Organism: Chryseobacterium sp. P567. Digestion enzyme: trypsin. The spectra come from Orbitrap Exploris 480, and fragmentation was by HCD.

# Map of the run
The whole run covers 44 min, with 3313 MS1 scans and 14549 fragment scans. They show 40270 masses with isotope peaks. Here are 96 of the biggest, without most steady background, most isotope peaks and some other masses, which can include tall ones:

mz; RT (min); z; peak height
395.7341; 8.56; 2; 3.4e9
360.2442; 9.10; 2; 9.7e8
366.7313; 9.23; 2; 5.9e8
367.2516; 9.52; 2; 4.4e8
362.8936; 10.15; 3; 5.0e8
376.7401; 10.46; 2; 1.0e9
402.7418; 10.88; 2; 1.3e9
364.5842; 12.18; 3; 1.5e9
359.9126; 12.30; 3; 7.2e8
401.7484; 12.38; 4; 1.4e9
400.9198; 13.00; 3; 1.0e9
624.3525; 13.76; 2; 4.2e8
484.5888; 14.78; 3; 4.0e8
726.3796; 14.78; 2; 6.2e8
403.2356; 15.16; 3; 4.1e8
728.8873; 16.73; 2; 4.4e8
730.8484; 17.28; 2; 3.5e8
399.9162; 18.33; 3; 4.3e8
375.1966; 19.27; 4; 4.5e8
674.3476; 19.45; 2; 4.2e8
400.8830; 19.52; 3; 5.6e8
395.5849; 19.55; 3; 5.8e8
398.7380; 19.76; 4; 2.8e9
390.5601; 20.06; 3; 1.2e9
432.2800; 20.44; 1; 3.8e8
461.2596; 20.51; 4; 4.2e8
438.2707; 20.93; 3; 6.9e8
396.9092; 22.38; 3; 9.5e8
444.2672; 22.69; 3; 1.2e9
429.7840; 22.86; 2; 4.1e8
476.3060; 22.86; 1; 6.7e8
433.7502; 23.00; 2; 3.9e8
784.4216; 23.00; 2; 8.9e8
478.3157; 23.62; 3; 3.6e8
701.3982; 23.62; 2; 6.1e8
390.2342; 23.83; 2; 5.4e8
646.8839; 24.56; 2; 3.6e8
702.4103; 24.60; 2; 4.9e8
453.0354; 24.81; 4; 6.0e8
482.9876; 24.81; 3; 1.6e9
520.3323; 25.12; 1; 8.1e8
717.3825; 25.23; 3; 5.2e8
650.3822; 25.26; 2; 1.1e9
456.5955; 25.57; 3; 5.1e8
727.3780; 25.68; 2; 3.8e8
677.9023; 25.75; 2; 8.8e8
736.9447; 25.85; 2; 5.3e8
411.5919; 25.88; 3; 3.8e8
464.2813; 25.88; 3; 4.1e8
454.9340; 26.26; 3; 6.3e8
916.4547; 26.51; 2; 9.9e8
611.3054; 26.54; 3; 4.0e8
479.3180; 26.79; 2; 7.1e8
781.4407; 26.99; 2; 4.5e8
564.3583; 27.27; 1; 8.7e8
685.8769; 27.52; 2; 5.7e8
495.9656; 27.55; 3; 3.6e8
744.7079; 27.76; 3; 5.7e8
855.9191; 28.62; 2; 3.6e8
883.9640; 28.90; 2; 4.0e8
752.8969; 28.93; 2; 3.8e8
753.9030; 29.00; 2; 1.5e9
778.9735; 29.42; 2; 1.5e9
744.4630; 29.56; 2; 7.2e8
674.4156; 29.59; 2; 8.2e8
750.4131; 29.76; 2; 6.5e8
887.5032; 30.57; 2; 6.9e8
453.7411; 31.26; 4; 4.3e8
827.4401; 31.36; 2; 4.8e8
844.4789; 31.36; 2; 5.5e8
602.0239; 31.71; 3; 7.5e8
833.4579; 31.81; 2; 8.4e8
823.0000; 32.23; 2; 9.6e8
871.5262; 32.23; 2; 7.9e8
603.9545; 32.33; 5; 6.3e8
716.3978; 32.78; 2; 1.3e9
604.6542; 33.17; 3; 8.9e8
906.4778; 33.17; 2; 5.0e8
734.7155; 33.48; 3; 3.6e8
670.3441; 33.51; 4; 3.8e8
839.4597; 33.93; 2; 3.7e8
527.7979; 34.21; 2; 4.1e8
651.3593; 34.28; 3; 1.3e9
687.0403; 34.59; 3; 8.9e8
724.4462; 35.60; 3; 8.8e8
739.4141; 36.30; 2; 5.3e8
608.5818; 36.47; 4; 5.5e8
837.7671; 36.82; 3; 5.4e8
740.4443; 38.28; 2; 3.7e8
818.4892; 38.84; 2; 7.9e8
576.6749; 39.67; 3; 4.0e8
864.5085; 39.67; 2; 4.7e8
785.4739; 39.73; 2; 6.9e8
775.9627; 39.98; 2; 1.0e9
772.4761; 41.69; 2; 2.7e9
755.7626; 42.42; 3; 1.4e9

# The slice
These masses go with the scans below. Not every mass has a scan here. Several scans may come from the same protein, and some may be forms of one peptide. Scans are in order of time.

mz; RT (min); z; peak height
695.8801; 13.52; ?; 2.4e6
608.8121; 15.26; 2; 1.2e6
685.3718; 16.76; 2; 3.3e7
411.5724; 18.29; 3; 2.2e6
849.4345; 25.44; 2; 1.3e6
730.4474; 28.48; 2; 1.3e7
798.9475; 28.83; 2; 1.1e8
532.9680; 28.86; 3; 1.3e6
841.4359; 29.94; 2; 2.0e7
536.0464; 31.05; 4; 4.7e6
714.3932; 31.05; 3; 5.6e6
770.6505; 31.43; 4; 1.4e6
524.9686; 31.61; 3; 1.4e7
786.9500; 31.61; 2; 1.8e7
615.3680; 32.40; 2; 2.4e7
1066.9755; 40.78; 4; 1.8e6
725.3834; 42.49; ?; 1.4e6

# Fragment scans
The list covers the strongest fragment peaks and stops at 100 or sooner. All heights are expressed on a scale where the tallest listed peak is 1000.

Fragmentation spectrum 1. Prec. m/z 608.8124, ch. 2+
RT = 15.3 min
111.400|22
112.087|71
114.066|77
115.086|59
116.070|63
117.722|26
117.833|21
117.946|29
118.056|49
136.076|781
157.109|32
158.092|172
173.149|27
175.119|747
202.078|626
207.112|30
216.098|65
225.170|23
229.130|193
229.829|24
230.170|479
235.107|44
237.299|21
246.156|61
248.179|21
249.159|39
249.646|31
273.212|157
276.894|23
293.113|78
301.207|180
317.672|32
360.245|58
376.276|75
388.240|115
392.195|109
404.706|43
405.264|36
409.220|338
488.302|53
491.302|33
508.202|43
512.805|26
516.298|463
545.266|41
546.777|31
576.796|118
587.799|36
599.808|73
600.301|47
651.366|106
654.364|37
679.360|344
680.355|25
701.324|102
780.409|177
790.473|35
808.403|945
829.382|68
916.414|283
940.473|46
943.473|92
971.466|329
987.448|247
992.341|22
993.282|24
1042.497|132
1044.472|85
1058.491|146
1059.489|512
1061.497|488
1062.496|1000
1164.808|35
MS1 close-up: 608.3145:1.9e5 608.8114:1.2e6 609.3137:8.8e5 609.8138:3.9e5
Matched peaks: 112.09 -> imm. R-NH3, 136.08 -> imm. Y, 157.11 -> y(1)-H2O, 158.09 -> y(1)-NH3, 175.12 -> y(1), 207.11 -> internal YA-CO, 216.10 -> internal SQ, 229.13 -> y(2)-NH3, 230.17 -> cleaved tag, 235.11 -> internal YA, 246.16 -> y(2), 273.21 -> a(1), 293.11 -> internal YE, 301.21 -> b(1), 360.25 -> a(2), 388.24 -> b(2), 392.20 -> y(3)-NH3, 409.22 -> y(3), 488.30 -> a(3), 508.20 -> internal SQYE, 516.30 -> b(3), 599.81 -> precursor-H2O^2, 600.30 -> precursor-NH3^2, 651.37 -> a(4), 679.36 -> b(4), 701.32 -> y(5), 780.41 -> a(5), 808.40 -> b(5), 829.38 -> y(6), 916.41 -> y(7), 943.47 -> a(6), 971.47 -> b(6), 1042.50 -> b(7)
Call: [+229.1629]-ASQYEYAR
Confidence: very high, 99%
Close rivals: -
From: Tetratricopeptide repeat protein (EU348_00025, A0A411DH07, Chryseobacterium indologenes)

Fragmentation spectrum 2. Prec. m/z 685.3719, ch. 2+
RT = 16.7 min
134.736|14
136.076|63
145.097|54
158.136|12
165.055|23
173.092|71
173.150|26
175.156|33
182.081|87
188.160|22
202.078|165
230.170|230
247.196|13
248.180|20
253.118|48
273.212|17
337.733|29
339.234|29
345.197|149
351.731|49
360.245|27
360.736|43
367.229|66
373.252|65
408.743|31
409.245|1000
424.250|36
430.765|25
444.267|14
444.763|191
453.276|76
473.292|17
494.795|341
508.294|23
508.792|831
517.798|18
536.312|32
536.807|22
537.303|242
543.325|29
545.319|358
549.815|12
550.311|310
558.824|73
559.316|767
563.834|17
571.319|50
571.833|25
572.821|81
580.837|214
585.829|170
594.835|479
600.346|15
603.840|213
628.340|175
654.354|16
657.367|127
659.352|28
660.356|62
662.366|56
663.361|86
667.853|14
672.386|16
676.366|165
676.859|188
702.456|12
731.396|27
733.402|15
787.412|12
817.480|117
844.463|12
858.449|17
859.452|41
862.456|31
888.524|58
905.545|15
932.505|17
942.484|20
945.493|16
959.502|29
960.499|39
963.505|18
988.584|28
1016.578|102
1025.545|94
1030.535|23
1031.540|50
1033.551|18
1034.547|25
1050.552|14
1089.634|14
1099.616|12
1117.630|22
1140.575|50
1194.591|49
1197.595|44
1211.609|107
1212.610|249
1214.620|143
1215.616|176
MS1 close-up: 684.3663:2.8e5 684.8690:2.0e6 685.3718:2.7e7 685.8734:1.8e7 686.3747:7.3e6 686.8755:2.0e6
Matched peaks: 136.08 -> imm. Y, 182.08 -> y(1), 230.17 -> cleaved tag, 253.12 -> y(2), 345.20 -> b(1), 444.76 -> b(4)^2, 508.79 -> b(5)^2, 550.31 -> b(6)-H2O^2, 559.32 -> b(6)^2, 585.83 -> b(7)-H2O^2, 594.84 -> b(7)^2, 672.39 -> internal K[+229.1629]DAQ, 676.37 -> precursor-H2O^2, 676.86 -> precursor-NH3^2, 702.46 -> b(2), 817.48 -> b(3), 888.52 -> b(4), 988.58 -> a(5), 1016.58 -> b(5), 1025.55 -> y(7), 1089.63 -> a(6), 1099.62 -> b(6)-H2O, 1117.63 -> b(6)
Call: [+229.1629]-DK[+229.1629]DAQTAY
Confidence: very high, 99%
Close rivals: -
From: Tetratricopeptide repeat protein (EU348_00025, A0A411DH07, Chryseobacterium indologenes)

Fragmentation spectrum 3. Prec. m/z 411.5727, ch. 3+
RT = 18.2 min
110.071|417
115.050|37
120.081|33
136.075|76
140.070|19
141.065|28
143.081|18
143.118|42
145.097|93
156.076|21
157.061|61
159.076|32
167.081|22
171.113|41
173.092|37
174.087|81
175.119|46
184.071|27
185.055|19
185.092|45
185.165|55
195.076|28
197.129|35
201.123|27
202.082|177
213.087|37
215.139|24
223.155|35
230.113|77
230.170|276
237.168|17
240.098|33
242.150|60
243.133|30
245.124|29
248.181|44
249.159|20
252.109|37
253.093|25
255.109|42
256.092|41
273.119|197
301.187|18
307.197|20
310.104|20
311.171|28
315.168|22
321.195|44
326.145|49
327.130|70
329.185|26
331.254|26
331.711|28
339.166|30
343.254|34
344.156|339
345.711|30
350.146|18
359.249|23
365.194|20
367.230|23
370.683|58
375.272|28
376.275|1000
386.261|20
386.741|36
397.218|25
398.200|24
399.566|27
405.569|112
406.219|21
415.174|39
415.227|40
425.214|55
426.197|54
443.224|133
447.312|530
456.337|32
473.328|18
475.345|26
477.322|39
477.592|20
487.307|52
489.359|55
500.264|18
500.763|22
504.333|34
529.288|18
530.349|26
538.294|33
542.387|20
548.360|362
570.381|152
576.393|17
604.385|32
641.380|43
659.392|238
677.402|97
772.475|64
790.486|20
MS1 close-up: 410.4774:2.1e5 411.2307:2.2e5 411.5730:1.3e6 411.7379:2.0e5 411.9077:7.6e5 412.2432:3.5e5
Matched peaks: 141.07 -> internal SA-H2O, 143.08 -> internal AA, 143.12 -> internal AV-CO, 145.10 -> internal TA-CO, 159.08 -> internal SA, 171.11 -> internal AV, 173.09 -> internal TA, 174.09 -> a(2), 184.07 -> b(2)-H2O, 185.06 -> b(2)-NH3, 202.08 -> b(2), 215.14 -> internal IE-CO, 230.11 -> internal SAA, 230.17 -> cleaved tag, 242.15 -> internal AAV, 243.13 -> internal IE, 245.12 -> a(3), 255.11 -> b(3)-H2O, 256.09 -> b(3)-NH3, 273.12 -> b(3), 326.15 -> b(4)-H2O, 327.13 -> b(4)-NH3, 344.16 -> b(4), 359.25 -> y(1)-NH3, 376.28 -> y(1), 386.74 -> y(5)-H2O^2, 405.57 -> precursor-H2O^3, 415.23 -> a(5), 425.21 -> b(5)-H2O, 426.20 -> b(5)-NH3, 443.22 -> b(5), 447.31 -> y(2), 530.35 -> y(3)-H2O, 538.29 -> b(6)-H2O, 548.36 -> y(3), 659.39 -> y(4)-H2O, 677.40 -> y(4), 772.48 -> y(5)-H2O, 790.49 -> y(5)
Call: NSAAVIETAK[+229.1629]
Confidence: very high, 99%
Close rivals: -
From: Tetratricopeptide repeat protein (EU348_00025, A0A411DH07, Chryseobacterium indologenes)

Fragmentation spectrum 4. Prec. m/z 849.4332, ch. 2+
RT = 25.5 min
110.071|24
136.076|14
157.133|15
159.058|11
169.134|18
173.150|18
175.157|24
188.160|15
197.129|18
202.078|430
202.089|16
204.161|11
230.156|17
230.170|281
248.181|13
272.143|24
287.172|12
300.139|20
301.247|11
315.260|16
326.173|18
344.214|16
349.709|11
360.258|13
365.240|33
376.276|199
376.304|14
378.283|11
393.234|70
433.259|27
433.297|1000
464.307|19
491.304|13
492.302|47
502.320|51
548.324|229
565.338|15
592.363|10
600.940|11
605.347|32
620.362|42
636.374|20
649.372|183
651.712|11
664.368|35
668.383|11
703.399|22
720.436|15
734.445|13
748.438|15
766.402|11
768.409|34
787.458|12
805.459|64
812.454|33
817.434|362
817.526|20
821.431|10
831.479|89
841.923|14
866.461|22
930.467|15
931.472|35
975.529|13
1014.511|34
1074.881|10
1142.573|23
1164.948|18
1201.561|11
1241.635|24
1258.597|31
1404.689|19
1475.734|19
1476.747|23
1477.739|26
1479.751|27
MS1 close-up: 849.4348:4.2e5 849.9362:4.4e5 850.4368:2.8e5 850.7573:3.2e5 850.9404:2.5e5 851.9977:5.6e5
Matched peaks: 136.08 -> imm. Y, 230.17 -> cleaved tag, 365.24 -> a(1), 376.28 -> y(1), 393.23 -> b(1), 464.31 -> a(2), 491.30 -> y(2), 492.30 -> b(2), 592.36 -> a(3), 605.35 -> y(3), 620.36 -> b(3), 703.40 -> b(4)-CH4SO, 768.41 -> y(4), 817.43 -> precursor-CH4SO^2, 866.46 -> b(5)-CH4SO, 930.47 -> b(5), 931.47 -> y(5), 1014.51 -> y(6)-CH4SO, 1142.57 -> y(7)-CH4SO, 1241.64 -> y(8)-CH4SO, 1258.60 -> b(8)-CH4SO
Call: [+229.1629]-YVQM[+15.9949]YYNDK[+229.1629]
Confidence: high, 90%
Close rivals: -
From: Tetratricopeptide repeat protein (EU348_00025, A0A411DH07, Chryseobacterium indologenes)

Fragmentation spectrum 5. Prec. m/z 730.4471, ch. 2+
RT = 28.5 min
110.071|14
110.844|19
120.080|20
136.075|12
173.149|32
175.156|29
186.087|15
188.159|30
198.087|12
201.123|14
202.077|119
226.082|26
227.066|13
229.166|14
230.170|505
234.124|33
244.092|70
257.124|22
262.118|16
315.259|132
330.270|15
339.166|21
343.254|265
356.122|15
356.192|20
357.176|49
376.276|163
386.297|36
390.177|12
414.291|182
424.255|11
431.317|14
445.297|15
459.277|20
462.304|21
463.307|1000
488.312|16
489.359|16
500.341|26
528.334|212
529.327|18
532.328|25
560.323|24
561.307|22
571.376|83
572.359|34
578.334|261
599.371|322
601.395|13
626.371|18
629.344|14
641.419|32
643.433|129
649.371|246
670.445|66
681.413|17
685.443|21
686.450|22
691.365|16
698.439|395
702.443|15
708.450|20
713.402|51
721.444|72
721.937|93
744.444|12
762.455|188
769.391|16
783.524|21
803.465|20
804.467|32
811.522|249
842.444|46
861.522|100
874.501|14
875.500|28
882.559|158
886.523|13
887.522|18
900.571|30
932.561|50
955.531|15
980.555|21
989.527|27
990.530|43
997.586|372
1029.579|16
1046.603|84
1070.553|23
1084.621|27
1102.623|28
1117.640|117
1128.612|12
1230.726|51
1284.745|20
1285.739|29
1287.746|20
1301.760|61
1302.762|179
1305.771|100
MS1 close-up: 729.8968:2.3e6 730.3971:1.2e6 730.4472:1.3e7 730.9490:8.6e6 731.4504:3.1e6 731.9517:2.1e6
Matched peaks: 186.09 -> internal AN, 230.17 -> cleaved tag, 257.12 -> internal ANA, 315.26 -> a(1), 343.25 -> b(1), 356.19 -> internal ANAV, 376.28 -> y(1), 386.30 -> a(2), 414.29 -> b(2), 445.30 -> y(2)-H2O, 463.31 -> y(2), 500.34 -> a(3), 528.33 -> b(3), 560.32 -> y(3)-H2O, 561.31 -> y(3)-NH3, 571.38 -> a(4), 578.33 -> y(3), 599.37 -> b(4), 649.37 -> y(4), 670.45 -> a(5), 681.41 -> b(5)-NH3, 698.44 -> b(5), 721.44 -> precursor-H2O^2, 721.94 -> precursor-NH3^2, 744.44 -> y(5)-H2O, 762.46 -> y(5), 783.52 -> a(6), 811.52 -> b(6), 861.52 -> y(6), 882.56 -> b(7), 932.56 -> y(7), 980.56 -> b(8)-NH3, 997.59 -> b(8), 1029.58 -> y(8)-NH3, 1046.60 -> y(8), 1084.62 -> b(9), 1117.64 -> y(9)
Call: [+229.1629]-LANAVIAN[+0.9840]SK[+229.1629]
Confidence: very high, 99%
Close rivals: -
From: Tetratricopeptide repeat protein (EU348_00025, A0A411DH07, Chryseobacterium indologenes)

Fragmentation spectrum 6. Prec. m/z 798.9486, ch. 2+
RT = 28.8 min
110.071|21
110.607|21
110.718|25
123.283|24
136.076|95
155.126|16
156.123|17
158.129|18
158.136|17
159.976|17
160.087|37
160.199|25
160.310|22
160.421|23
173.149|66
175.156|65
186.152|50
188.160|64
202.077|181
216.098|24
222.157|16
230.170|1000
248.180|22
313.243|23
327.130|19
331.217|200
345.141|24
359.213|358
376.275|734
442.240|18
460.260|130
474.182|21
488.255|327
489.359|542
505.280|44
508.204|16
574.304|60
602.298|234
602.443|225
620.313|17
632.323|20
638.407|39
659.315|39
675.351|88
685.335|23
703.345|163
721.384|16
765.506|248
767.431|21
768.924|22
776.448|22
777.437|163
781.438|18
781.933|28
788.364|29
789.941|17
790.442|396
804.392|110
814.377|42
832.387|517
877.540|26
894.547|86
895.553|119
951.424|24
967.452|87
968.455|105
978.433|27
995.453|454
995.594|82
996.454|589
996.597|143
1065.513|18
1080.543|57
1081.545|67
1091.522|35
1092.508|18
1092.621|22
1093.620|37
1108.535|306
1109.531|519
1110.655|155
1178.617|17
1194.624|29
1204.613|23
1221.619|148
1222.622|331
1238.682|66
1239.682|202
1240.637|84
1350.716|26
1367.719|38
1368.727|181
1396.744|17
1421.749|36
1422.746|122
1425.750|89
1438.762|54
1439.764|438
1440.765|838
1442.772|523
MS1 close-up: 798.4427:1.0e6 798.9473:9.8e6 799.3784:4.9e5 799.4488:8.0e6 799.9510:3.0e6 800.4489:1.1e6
Matched peaks: 136.08 -> imm. Y, 216.10 -> internal NT, 230.17 -> cleaved tag, 327.13 -> internal ENT-H2O, 331.22 -> a(1), 345.14 -> internal ENT, 359.21 -> b(1), 376.28 -> y(1), 460.26 -> a(2), 474.18 -> internal ENTE, 488.26 -> b(2), 489.36 -> y(2), 508.20 -> internal NTEY, 574.30 -> a(3), 602.30 -> b(3), 602.44 -> y(3), 675.35 -> a(4), 685.34 -> b(4)-H2O, 703.35 -> b(4), 765.51 -> y(4), 789.94 -> precursor-H2O^2, 804.39 -> a(5), 814.38 -> b(5)-H2O, 832.39 -> b(5), 894.55 -> y(5), 967.45 -> a(6), 968.46 -> a(6) 13C, 978.43 -> b(6)-NH3, 995.45 -> b(6), 995.59 -> y(6), 1080.54 -> a(7), 1081.55 -> a(7) 13C, 1092.62 -> y(7)-NH3, 1108.54 -> b(7), 1221.62 -> b(8), 1238.68 -> y(8)
Call: [+229.1629]-EENTEYILK[+229.1629]
Confidence: very high, 99%
Close rivals: -
From: Tetratricopeptide repeat protein (EU348_00025, A0A411DH07, Chryseobacterium indologenes)

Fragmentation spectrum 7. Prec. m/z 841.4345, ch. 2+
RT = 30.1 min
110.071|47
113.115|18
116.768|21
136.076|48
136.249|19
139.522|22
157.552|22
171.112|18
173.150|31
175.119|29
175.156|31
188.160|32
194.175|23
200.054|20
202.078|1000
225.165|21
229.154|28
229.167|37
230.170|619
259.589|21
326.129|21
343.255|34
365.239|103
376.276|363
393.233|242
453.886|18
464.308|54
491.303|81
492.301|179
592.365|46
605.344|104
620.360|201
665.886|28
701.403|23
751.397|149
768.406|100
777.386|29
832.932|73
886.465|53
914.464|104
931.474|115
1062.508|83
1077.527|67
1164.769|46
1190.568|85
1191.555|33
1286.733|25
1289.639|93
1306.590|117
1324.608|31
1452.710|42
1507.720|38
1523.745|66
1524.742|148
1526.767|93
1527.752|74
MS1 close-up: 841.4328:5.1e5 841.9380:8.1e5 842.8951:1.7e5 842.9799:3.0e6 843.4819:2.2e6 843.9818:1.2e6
Against scan 4, the neutral mass is about 16.00 Da lighter. Shared peaks include scan 4's b(1), b(2), b(3), y(1), y(2), y(3), y(4) and y(5). Shifted by that mass: scan 4's b(5) to 914.46.
Matched peaks: 136.08 -> imm. Y, 230.17 -> cleaved tag, 365.24 -> a(1), 376.28 -> y(1), 393.23 -> b(1), 464.31 -> a(2), 491.30 -> y(2), 492.30 -> b(2), 592.37 -> a(3), 605.34 -> y(3), 620.36 -> b(3), 751.40 -> b(4), 768.41 -> y(4), 886.47 -> a(5), 914.46 -> b(5), 931.47 -> y(5), 1062.51 -> y(6), 1077.53 -> b(6), 1190.57 -> y(7), 1289.64 -> y(8), 1306.59 -> b(8)
Call: [+229.1629]-YVQMYYNDK[+229.1629]
Confidence: very high, 99%
Close rivals: -
From: Tetratricopeptide repeat protein (EU348_00025, A0A411DH07, Chryseobacterium indologenes)

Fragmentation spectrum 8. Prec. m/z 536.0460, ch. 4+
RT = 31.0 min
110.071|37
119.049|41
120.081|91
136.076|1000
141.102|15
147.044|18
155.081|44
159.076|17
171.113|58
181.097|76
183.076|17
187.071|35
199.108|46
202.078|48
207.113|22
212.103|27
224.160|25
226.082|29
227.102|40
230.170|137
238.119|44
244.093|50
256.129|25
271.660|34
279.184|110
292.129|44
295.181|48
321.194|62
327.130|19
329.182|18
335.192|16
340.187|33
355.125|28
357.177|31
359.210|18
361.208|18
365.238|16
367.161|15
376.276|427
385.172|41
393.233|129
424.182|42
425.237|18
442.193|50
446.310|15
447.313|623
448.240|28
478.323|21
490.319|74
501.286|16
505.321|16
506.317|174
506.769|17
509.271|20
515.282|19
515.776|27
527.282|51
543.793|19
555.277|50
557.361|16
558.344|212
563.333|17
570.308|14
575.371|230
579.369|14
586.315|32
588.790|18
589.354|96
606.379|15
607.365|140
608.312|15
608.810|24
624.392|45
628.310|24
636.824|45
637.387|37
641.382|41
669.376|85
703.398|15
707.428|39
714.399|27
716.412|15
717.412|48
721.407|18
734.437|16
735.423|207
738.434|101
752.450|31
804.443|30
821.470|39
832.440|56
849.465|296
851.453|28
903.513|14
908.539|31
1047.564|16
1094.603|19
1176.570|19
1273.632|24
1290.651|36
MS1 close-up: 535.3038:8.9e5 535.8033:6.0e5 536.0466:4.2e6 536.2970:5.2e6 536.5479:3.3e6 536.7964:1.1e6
Matched peaks: 136.08 -> imm. Y, 159.08 -> internal TG, 171.11 -> internal GL, 181.10 -> internal PT-H2O, 187.07 -> internal GE, 199.11 -> internal PT, 212.10 -> internal NP, 224.16 -> y(2)^2, 226.08 -> internal GEG-H2O, 230.17 -> cleaved tag, 238.12 -> internal PTG-H2O, 244.09 -> internal GEG, 256.13 -> internal PTG, 292.13 -> internal YQ, 357.18 -> internal GEGL, 361.21 -> y(4)-NH3^2, 365.24 -> a(1), 376.28 -> y(1), 385.17 -> internal PTGE, 393.23 -> b(1), 442.19 -> internal PTGEG, 447.31 -> y(2), 478.32 -> a(2), 506.32 -> b(2), 555.28 -> internal PTGEGL, 557.36 -> y(3)-H2O, 558.34 -> y(3)-NH3, 575.37 -> y(3), 579.37 -> a(3), 589.35 -> b(3)-H2O, 607.37 -> b(3), 707.43 -> a(4), 717.41 -> b(4)-H2O, 721.41 -> y(4)-NH3, 735.42 -> b(4), 738.43 -> y(4), 821.47 -> a(5), 832.44 -> b(5)-NH3, 849.47 -> b(5), 908.54 -> y(6), 1047.56 -> b(7), 1094.60 -> y(8), 1273.63 -> b(10)-NH3, 1290.65 -> b(10)
Call: [+229.1629]-YLTQNPTGEGLYQAK[+229.1629]
Confidence: very high, 99%
Close rivals: -
From: Tetratricopeptide repeat protein (EU348_00025, A0A411DH07, Chryseobacterium indologenes)

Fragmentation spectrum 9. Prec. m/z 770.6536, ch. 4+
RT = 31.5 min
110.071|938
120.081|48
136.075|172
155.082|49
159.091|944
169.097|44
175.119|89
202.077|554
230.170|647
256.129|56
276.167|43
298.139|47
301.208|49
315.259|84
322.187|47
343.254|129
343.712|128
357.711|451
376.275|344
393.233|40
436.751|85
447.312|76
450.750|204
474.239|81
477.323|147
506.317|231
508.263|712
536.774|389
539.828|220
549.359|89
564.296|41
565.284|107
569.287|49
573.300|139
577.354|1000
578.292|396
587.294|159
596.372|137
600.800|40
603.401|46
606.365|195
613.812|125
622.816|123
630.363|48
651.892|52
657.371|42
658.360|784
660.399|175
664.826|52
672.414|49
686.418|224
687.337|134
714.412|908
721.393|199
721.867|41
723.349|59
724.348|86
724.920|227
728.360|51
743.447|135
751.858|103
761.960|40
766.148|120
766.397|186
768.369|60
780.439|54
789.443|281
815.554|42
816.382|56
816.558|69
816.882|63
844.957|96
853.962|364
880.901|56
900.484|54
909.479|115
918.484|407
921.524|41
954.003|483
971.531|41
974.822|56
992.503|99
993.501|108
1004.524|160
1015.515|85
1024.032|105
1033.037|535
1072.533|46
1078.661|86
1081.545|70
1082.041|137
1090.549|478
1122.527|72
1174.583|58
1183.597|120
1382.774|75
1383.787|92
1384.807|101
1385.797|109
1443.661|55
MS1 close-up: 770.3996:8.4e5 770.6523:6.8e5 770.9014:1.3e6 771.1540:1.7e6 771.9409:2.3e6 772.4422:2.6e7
Matched peaks: 110.07 -> imm. H, 136.08 -> imm. Y, 159.09 -> imm. W, 230.17 -> cleaved tag, 315.26 -> a(1), 343.25 -> b(1), 357.71 -> b(4)^2, 376.28 -> y(1), 450.75 -> b(5)^2, 477.32 -> y(2), 506.32 -> b(2), 508.26 -> b(6)^2, 536.77 -> b(7)^2, 539.83 -> y(5)^2, 549.36 -> a(3), 577.35 -> b(3), 578.29 -> b(8)-H2O^2, 587.29 -> b(8)^2, 596.37 -> y(6)^2, 606.37 -> y(3), 613.81 -> b(9)-H2O^2, 622.82 -> b(9)^2, 651.89 -> y(7)-NH3^2, 660.40 -> y(7)^2, 686.42 -> a(4), 687.34 -> b(10)^2, 714.41 -> b(4), 721.39 -> y(4), 724.92 -> y(8)^2, 751.86 -> b(11)^2, 766.15 -> precursor-H2O^4, 766.40 -> precursor-NH3^4, 780.44 -> y(9)-H2O^2, 789.44 -> y(9)^2, 816.38 -> b(12)^2, 816.88 -> b(12)^2 13C, 844.96 -> y(10)-H2O^2, 853.96 -> y(10)^2, 880.90 -> b(13)^2, 900.48 -> b(5), 909.48 -> y(11)-H2O^2, 918.48 -> y(11)^2, 954.00 -> y(12)^2, 1004.52 -> y(13)^2, 1015.52 -> b(6), 1024.03 -> y(14)-H2O^2, 1033.04 -> y(14)^2, 1072.53 -> b(7), 1081.55 -> y(15)-H2O^2, 1082.04 -> y(15)-NH3^2, 1090.55 -> y(15)^2, 1174.58 -> y(16)-H2O^2, 1183.60 -> y(16)^2
Call: [+229.1629]-IYAHWDGTAEEEEQIK[+229.1629]DETK[+229.1629]
Confidence: very high, 99%
Close rivals: -
From: Proline--tRNA ligase (proS, A0A1Z3VYB5, Chryseobacterium indologenes)

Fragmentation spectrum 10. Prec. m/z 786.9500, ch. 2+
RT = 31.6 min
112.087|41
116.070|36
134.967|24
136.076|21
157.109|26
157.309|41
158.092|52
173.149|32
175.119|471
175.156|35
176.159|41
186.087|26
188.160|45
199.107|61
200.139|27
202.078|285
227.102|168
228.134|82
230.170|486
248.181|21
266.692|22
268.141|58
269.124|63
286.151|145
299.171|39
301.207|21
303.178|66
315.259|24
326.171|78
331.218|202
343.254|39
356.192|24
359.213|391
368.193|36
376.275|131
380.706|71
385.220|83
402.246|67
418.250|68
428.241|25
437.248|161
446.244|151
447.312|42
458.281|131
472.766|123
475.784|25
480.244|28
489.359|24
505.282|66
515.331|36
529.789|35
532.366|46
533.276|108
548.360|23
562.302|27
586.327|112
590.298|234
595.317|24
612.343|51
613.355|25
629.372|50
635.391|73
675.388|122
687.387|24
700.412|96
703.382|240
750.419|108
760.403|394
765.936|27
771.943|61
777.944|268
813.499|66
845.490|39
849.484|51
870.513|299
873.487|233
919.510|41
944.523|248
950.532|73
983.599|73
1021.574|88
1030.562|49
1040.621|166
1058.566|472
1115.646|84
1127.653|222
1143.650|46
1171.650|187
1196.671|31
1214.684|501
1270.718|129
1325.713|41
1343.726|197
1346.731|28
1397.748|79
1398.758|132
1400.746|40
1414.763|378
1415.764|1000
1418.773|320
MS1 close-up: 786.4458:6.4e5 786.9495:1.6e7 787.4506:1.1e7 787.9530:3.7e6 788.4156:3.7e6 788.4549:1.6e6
Matched peaks: 112.09 -> imm. R-NH3, 157.11 -> y(1)-H2O, 158.09 -> y(1)-NH3, 175.12 -> y(1), 186.09 -> internal AN, 200.14 -> internal NI-CO, 228.13 -> internal NI, 230.17 -> cleaved tag, 286.15 -> y(2)-NH3, 299.17 -> internal LAN, 303.18 -> y(2), 331.22 -> a(1), 356.19 -> internal GLAN, 359.21 -> b(1), 385.22 -> y(3)-NH3, 402.25 -> y(3), 418.25 -> a(2), 446.24 -> b(2), 505.28 -> a(3), 515.33 -> y(4), 533.28 -> b(3), 562.30 -> a(4), 590.30 -> b(4), 612.34 -> y(5)-NH3, 629.37 -> y(5), 675.39 -> a(5), 700.41 -> y(6), 703.38 -> b(5), 760.40 -> b(6), 777.94 -> precursor-H2O^2, 813.50 -> y(7), 845.49 -> a(7), 870.51 -> y(8), 873.49 -> b(7), 944.52 -> b(8), 983.60 -> y(9), 1040.62 -> y(10), 1058.57 -> b(9), 1127.65 -> y(11), 1143.65 -> a(10), 1171.65 -> b(10), 1196.67 -> y(12)-H2O, 1214.68 -> y(12), 1270.72 -> b(11)
Call: [+229.1629]-ESSGIGLANIVQR
Confidence: very high, 99%
Close rivals: -
From: Histidine kinase (AOB46_14400, A0A0N0ZW47, Chryseobacterium indologenes)

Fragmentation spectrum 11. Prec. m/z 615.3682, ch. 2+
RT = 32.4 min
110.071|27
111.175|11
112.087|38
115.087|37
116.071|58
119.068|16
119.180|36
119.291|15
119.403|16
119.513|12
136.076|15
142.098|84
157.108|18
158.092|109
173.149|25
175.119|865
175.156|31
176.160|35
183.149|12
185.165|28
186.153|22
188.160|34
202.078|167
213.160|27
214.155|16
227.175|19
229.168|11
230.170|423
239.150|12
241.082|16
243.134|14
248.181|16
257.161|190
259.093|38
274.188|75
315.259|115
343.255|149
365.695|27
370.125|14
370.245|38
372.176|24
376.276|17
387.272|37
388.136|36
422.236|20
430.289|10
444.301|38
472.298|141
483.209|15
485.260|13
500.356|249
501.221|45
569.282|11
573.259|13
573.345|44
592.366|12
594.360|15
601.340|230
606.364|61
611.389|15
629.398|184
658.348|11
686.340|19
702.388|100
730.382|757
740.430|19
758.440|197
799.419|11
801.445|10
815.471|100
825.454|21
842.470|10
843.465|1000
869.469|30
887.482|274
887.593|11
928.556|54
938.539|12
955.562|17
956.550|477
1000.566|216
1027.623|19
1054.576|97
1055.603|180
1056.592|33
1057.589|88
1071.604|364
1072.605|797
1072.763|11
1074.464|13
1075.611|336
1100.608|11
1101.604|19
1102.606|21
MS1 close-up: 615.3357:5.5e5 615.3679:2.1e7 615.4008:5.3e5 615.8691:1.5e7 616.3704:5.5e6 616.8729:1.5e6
Matched peaks: 112.09 -> imm. R-NH3, 157.11 -> y(1)-H2O, 158.09 -> y(1)-NH3, 175.12 -> y(1), 185.17 -> internal IV-CO, 213.16 -> internal IV, 227.18 -> internal LI, 230.17 -> cleaved tag, 241.08 -> internal EE-H2O, 243.13 -> internal EL, 257.16 -> y(2)-NH3, 259.09 -> internal EE, 274.19 -> y(2), 315.26 -> a(1), 343.26 -> b(1), 370.13 -> internal EEE-H2O, 370.25 -> y(3)-NH3, 372.18 -> internal EEL, 387.27 -> y(3), 388.14 -> internal EEE, 444.30 -> a(2), 472.30 -> b(2), 485.26 -> internal EELI, 500.36 -> y(4), 501.22 -> internal EEEL, 573.35 -> a(3), 601.34 -> b(3), 606.36 -> precursor-H2O^2, 611.39 -> y(5)-H2O, 629.40 -> y(5), 702.39 -> a(4), 730.38 -> b(4), 740.43 -> y(6)-H2O, 758.44 -> y(6), 815.47 -> a(5), 825.45 -> b(5)-H2O, 843.47 -> b(5), 869.47 -> y(7)-H2O, 887.48 -> y(7), 928.56 -> a(6), 938.54 -> b(6)-H2O, 956.55 -> b(6)
Call: [+229.1629]-LEEELIVR
Confidence: very high, 99%
Close rivals: -
From: Proline--tRNA ligase (proS, A0A1Z3VYB5, Chryseobacterium indologenes)

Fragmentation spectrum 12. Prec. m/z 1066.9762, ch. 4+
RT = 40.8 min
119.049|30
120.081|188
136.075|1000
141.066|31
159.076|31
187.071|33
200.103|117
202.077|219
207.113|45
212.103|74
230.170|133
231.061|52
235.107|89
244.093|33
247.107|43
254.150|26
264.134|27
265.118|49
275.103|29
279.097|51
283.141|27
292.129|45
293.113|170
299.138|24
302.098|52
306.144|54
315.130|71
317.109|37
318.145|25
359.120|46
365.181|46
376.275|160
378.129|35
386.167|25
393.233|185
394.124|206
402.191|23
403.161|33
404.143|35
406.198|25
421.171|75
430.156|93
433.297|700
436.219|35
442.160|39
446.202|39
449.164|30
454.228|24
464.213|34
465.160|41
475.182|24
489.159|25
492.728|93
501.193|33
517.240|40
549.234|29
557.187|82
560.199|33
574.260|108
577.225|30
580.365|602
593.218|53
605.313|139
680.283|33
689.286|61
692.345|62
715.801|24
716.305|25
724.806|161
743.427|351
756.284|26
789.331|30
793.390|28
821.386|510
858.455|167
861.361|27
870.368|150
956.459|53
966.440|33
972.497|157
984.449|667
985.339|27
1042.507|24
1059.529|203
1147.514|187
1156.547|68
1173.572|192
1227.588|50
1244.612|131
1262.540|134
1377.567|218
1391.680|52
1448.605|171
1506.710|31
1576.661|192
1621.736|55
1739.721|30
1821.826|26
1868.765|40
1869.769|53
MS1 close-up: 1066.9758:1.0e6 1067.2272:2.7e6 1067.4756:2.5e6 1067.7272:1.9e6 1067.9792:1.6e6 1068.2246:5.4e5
Matched peaks: 120.08 -> imm. F, 136.08 -> imm. Y, 141.07 -> internal GT-H2O, 159.08 -> internal GT, 187.07 -> internal DA, 200.10 -> internal AQ, 207.11 -> internal AY-CO, 230.17 -> cleaved tag, 231.06 -> internal DD, 235.11 -> internal AY, 244.09 -> internal QD, 264.13 -> internal QY-CO, 265.12 -> internal EY-CO, 275.10 -> internal EY-H2O, 279.10 -> internal YD, 292.13 -> internal QY, 293.11 -> internal EY, 302.10 -> internal DDA, 306.14 -> internal AYA, 315.13 -> internal DAQ, 317.11 -> internal SND, 359.12 -> internal QDD, 376.28 -> y(1), 378.13 -> internal DDF, 386.17 -> internal AAQD, 393.23 -> b(1), 394.12 -> internal YDD, 403.16 -> internal QYE-H2O, 406.20 -> internal YEI, 421.17 -> internal QYE, 430.16 -> internal DDAQ, 433.30 -> y(2), 442.16 -> internal YYD, 449.16 -> internal DDFA, 465.16 -> internal YDDA, 557.19 -> internal YYDD, 580.37 -> y(3), 605.31 -> b(3), 692.35 -> b(4), 743.43 -> y(4), 793.39 -> a(5), 821.39 -> b(5), 858.46 -> y(5), 956.46 -> a(6), 966.44 -> b(6)-H2O, 972.50 -> y(6), 984.45 -> b(6), 1042.51 -> y(7)-NH3, 1059.53 -> y(7), 1147.51 -> b(7), 1156.55 -> y(8)-NH3, 1173.57 -> y(8), 1227.59 -> y(9)-NH3, 1244.61 -> y(9), 1262.54 -> b(8), 1377.57 -> b(9), 1391.68 -> y(10), 1448.61 -> b(10), 1506.71 -> y(11), 1576.66 -> b(11), 1621.74 -> y(12), 1739.72 -> b(12), 1868.77 -> b(13), 1869.77 -> b(13) 13C
Call: [+229.1629]-YPDSEYYDDAQYEIGTAYAAQDDFANSNDYFGK[+229.1629]
Confidence: very high, 99%
Close rivals: -
From: Tetratricopeptide repeat protein (EU348_00025, A0A411DH07, Chryseobacterium indologenes)

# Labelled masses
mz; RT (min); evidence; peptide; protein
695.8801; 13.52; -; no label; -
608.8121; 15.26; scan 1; [+229.1629]-ASQYEYAR; Tetratricopeptide repeat protein (A0A411DH07)
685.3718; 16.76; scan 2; [+229.1629]-DK[+229.1629]DAQTAY; Tetratricopeptide repeat protein (A0A411DH07)
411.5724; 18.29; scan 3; NSAAVIETAK[+229.1629]; Tetratricopeptide repeat protein (A0A411DH07)
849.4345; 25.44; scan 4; [+229.1629]-YVQM[+15.9949]YYNDK[+229.1629]; Tetratricopeptide repeat protein (A0A411DH07)
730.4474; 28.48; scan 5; [+229.1629]-LANAVIAN[+0.9840]SK[+229.1629]; Tetratricopeptide repeat protein (A0A411DH07)
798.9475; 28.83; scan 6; [+229.1629]-EENTEYILK[+229.1629]; Tetratricopeptide repeat protein (A0A411DH07)
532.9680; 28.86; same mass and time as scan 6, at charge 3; [+229.1629]-EENTEYILK[+229.1629]; Tetratricopeptide repeat protein (A0A411DH07)
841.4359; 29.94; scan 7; [+229.1629]-YVQMYYNDK[+229.1629]; Tetratricopeptide repeat protein (A0A411DH07)
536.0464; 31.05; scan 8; [+229.1629]-YLTQNPTGEGLYQAK[+229.1629]; Tetratricopeptide repeat protein (A0A411DH07)
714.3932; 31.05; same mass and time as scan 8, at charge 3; [+229.1629]-YLTQNPTGEGLYQAK[+229.1629]; Tetratricopeptide repeat protein (A0A411DH07)
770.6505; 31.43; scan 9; [+229.1629]-IYAHWDGTAEEEEQIK[+229.1629]DETK[+229.1629]; proS
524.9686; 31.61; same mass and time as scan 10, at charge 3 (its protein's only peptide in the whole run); [+229.1629]-ESSGIGLANIVQR; Histidine kinase (A0A0N0ZW47) (rests on one peptide)
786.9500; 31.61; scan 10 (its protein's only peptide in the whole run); [+229.1629]-ESSGIGLANIVQR; Histidine kinase (A0A0N0ZW47) (rests on one peptide)
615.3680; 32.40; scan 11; [+229.1629]-LEEELIVR; proS
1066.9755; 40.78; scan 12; [+229.1629]-YPDSEYYDDAQYEIGTAYAAQDDFANSNDYFGK[+229.1629]; Tetratricopeptide repeat protein (A0A411DH07)
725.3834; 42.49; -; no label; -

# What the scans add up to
- Scans 1, 2, 3, 4, 5, 6, 7, 8 and 12: 8 peptides of Tetratricopeptide repeat protein (EU348_00025, A0A411DH07, Chryseobacterium indologenes). These scans cover residues 48-55, 139-147, 218-226, 601-633, 744-758, 848-867 and 880-887 of its 987 residues.
- Scans 9 and 11: 2 peptides of Proline--tRNA ligase (proS, A0A1Z3VYB5, Chryseobacterium indologenes). These scans cover residues 114-121 and 438-457 of its 491 residues.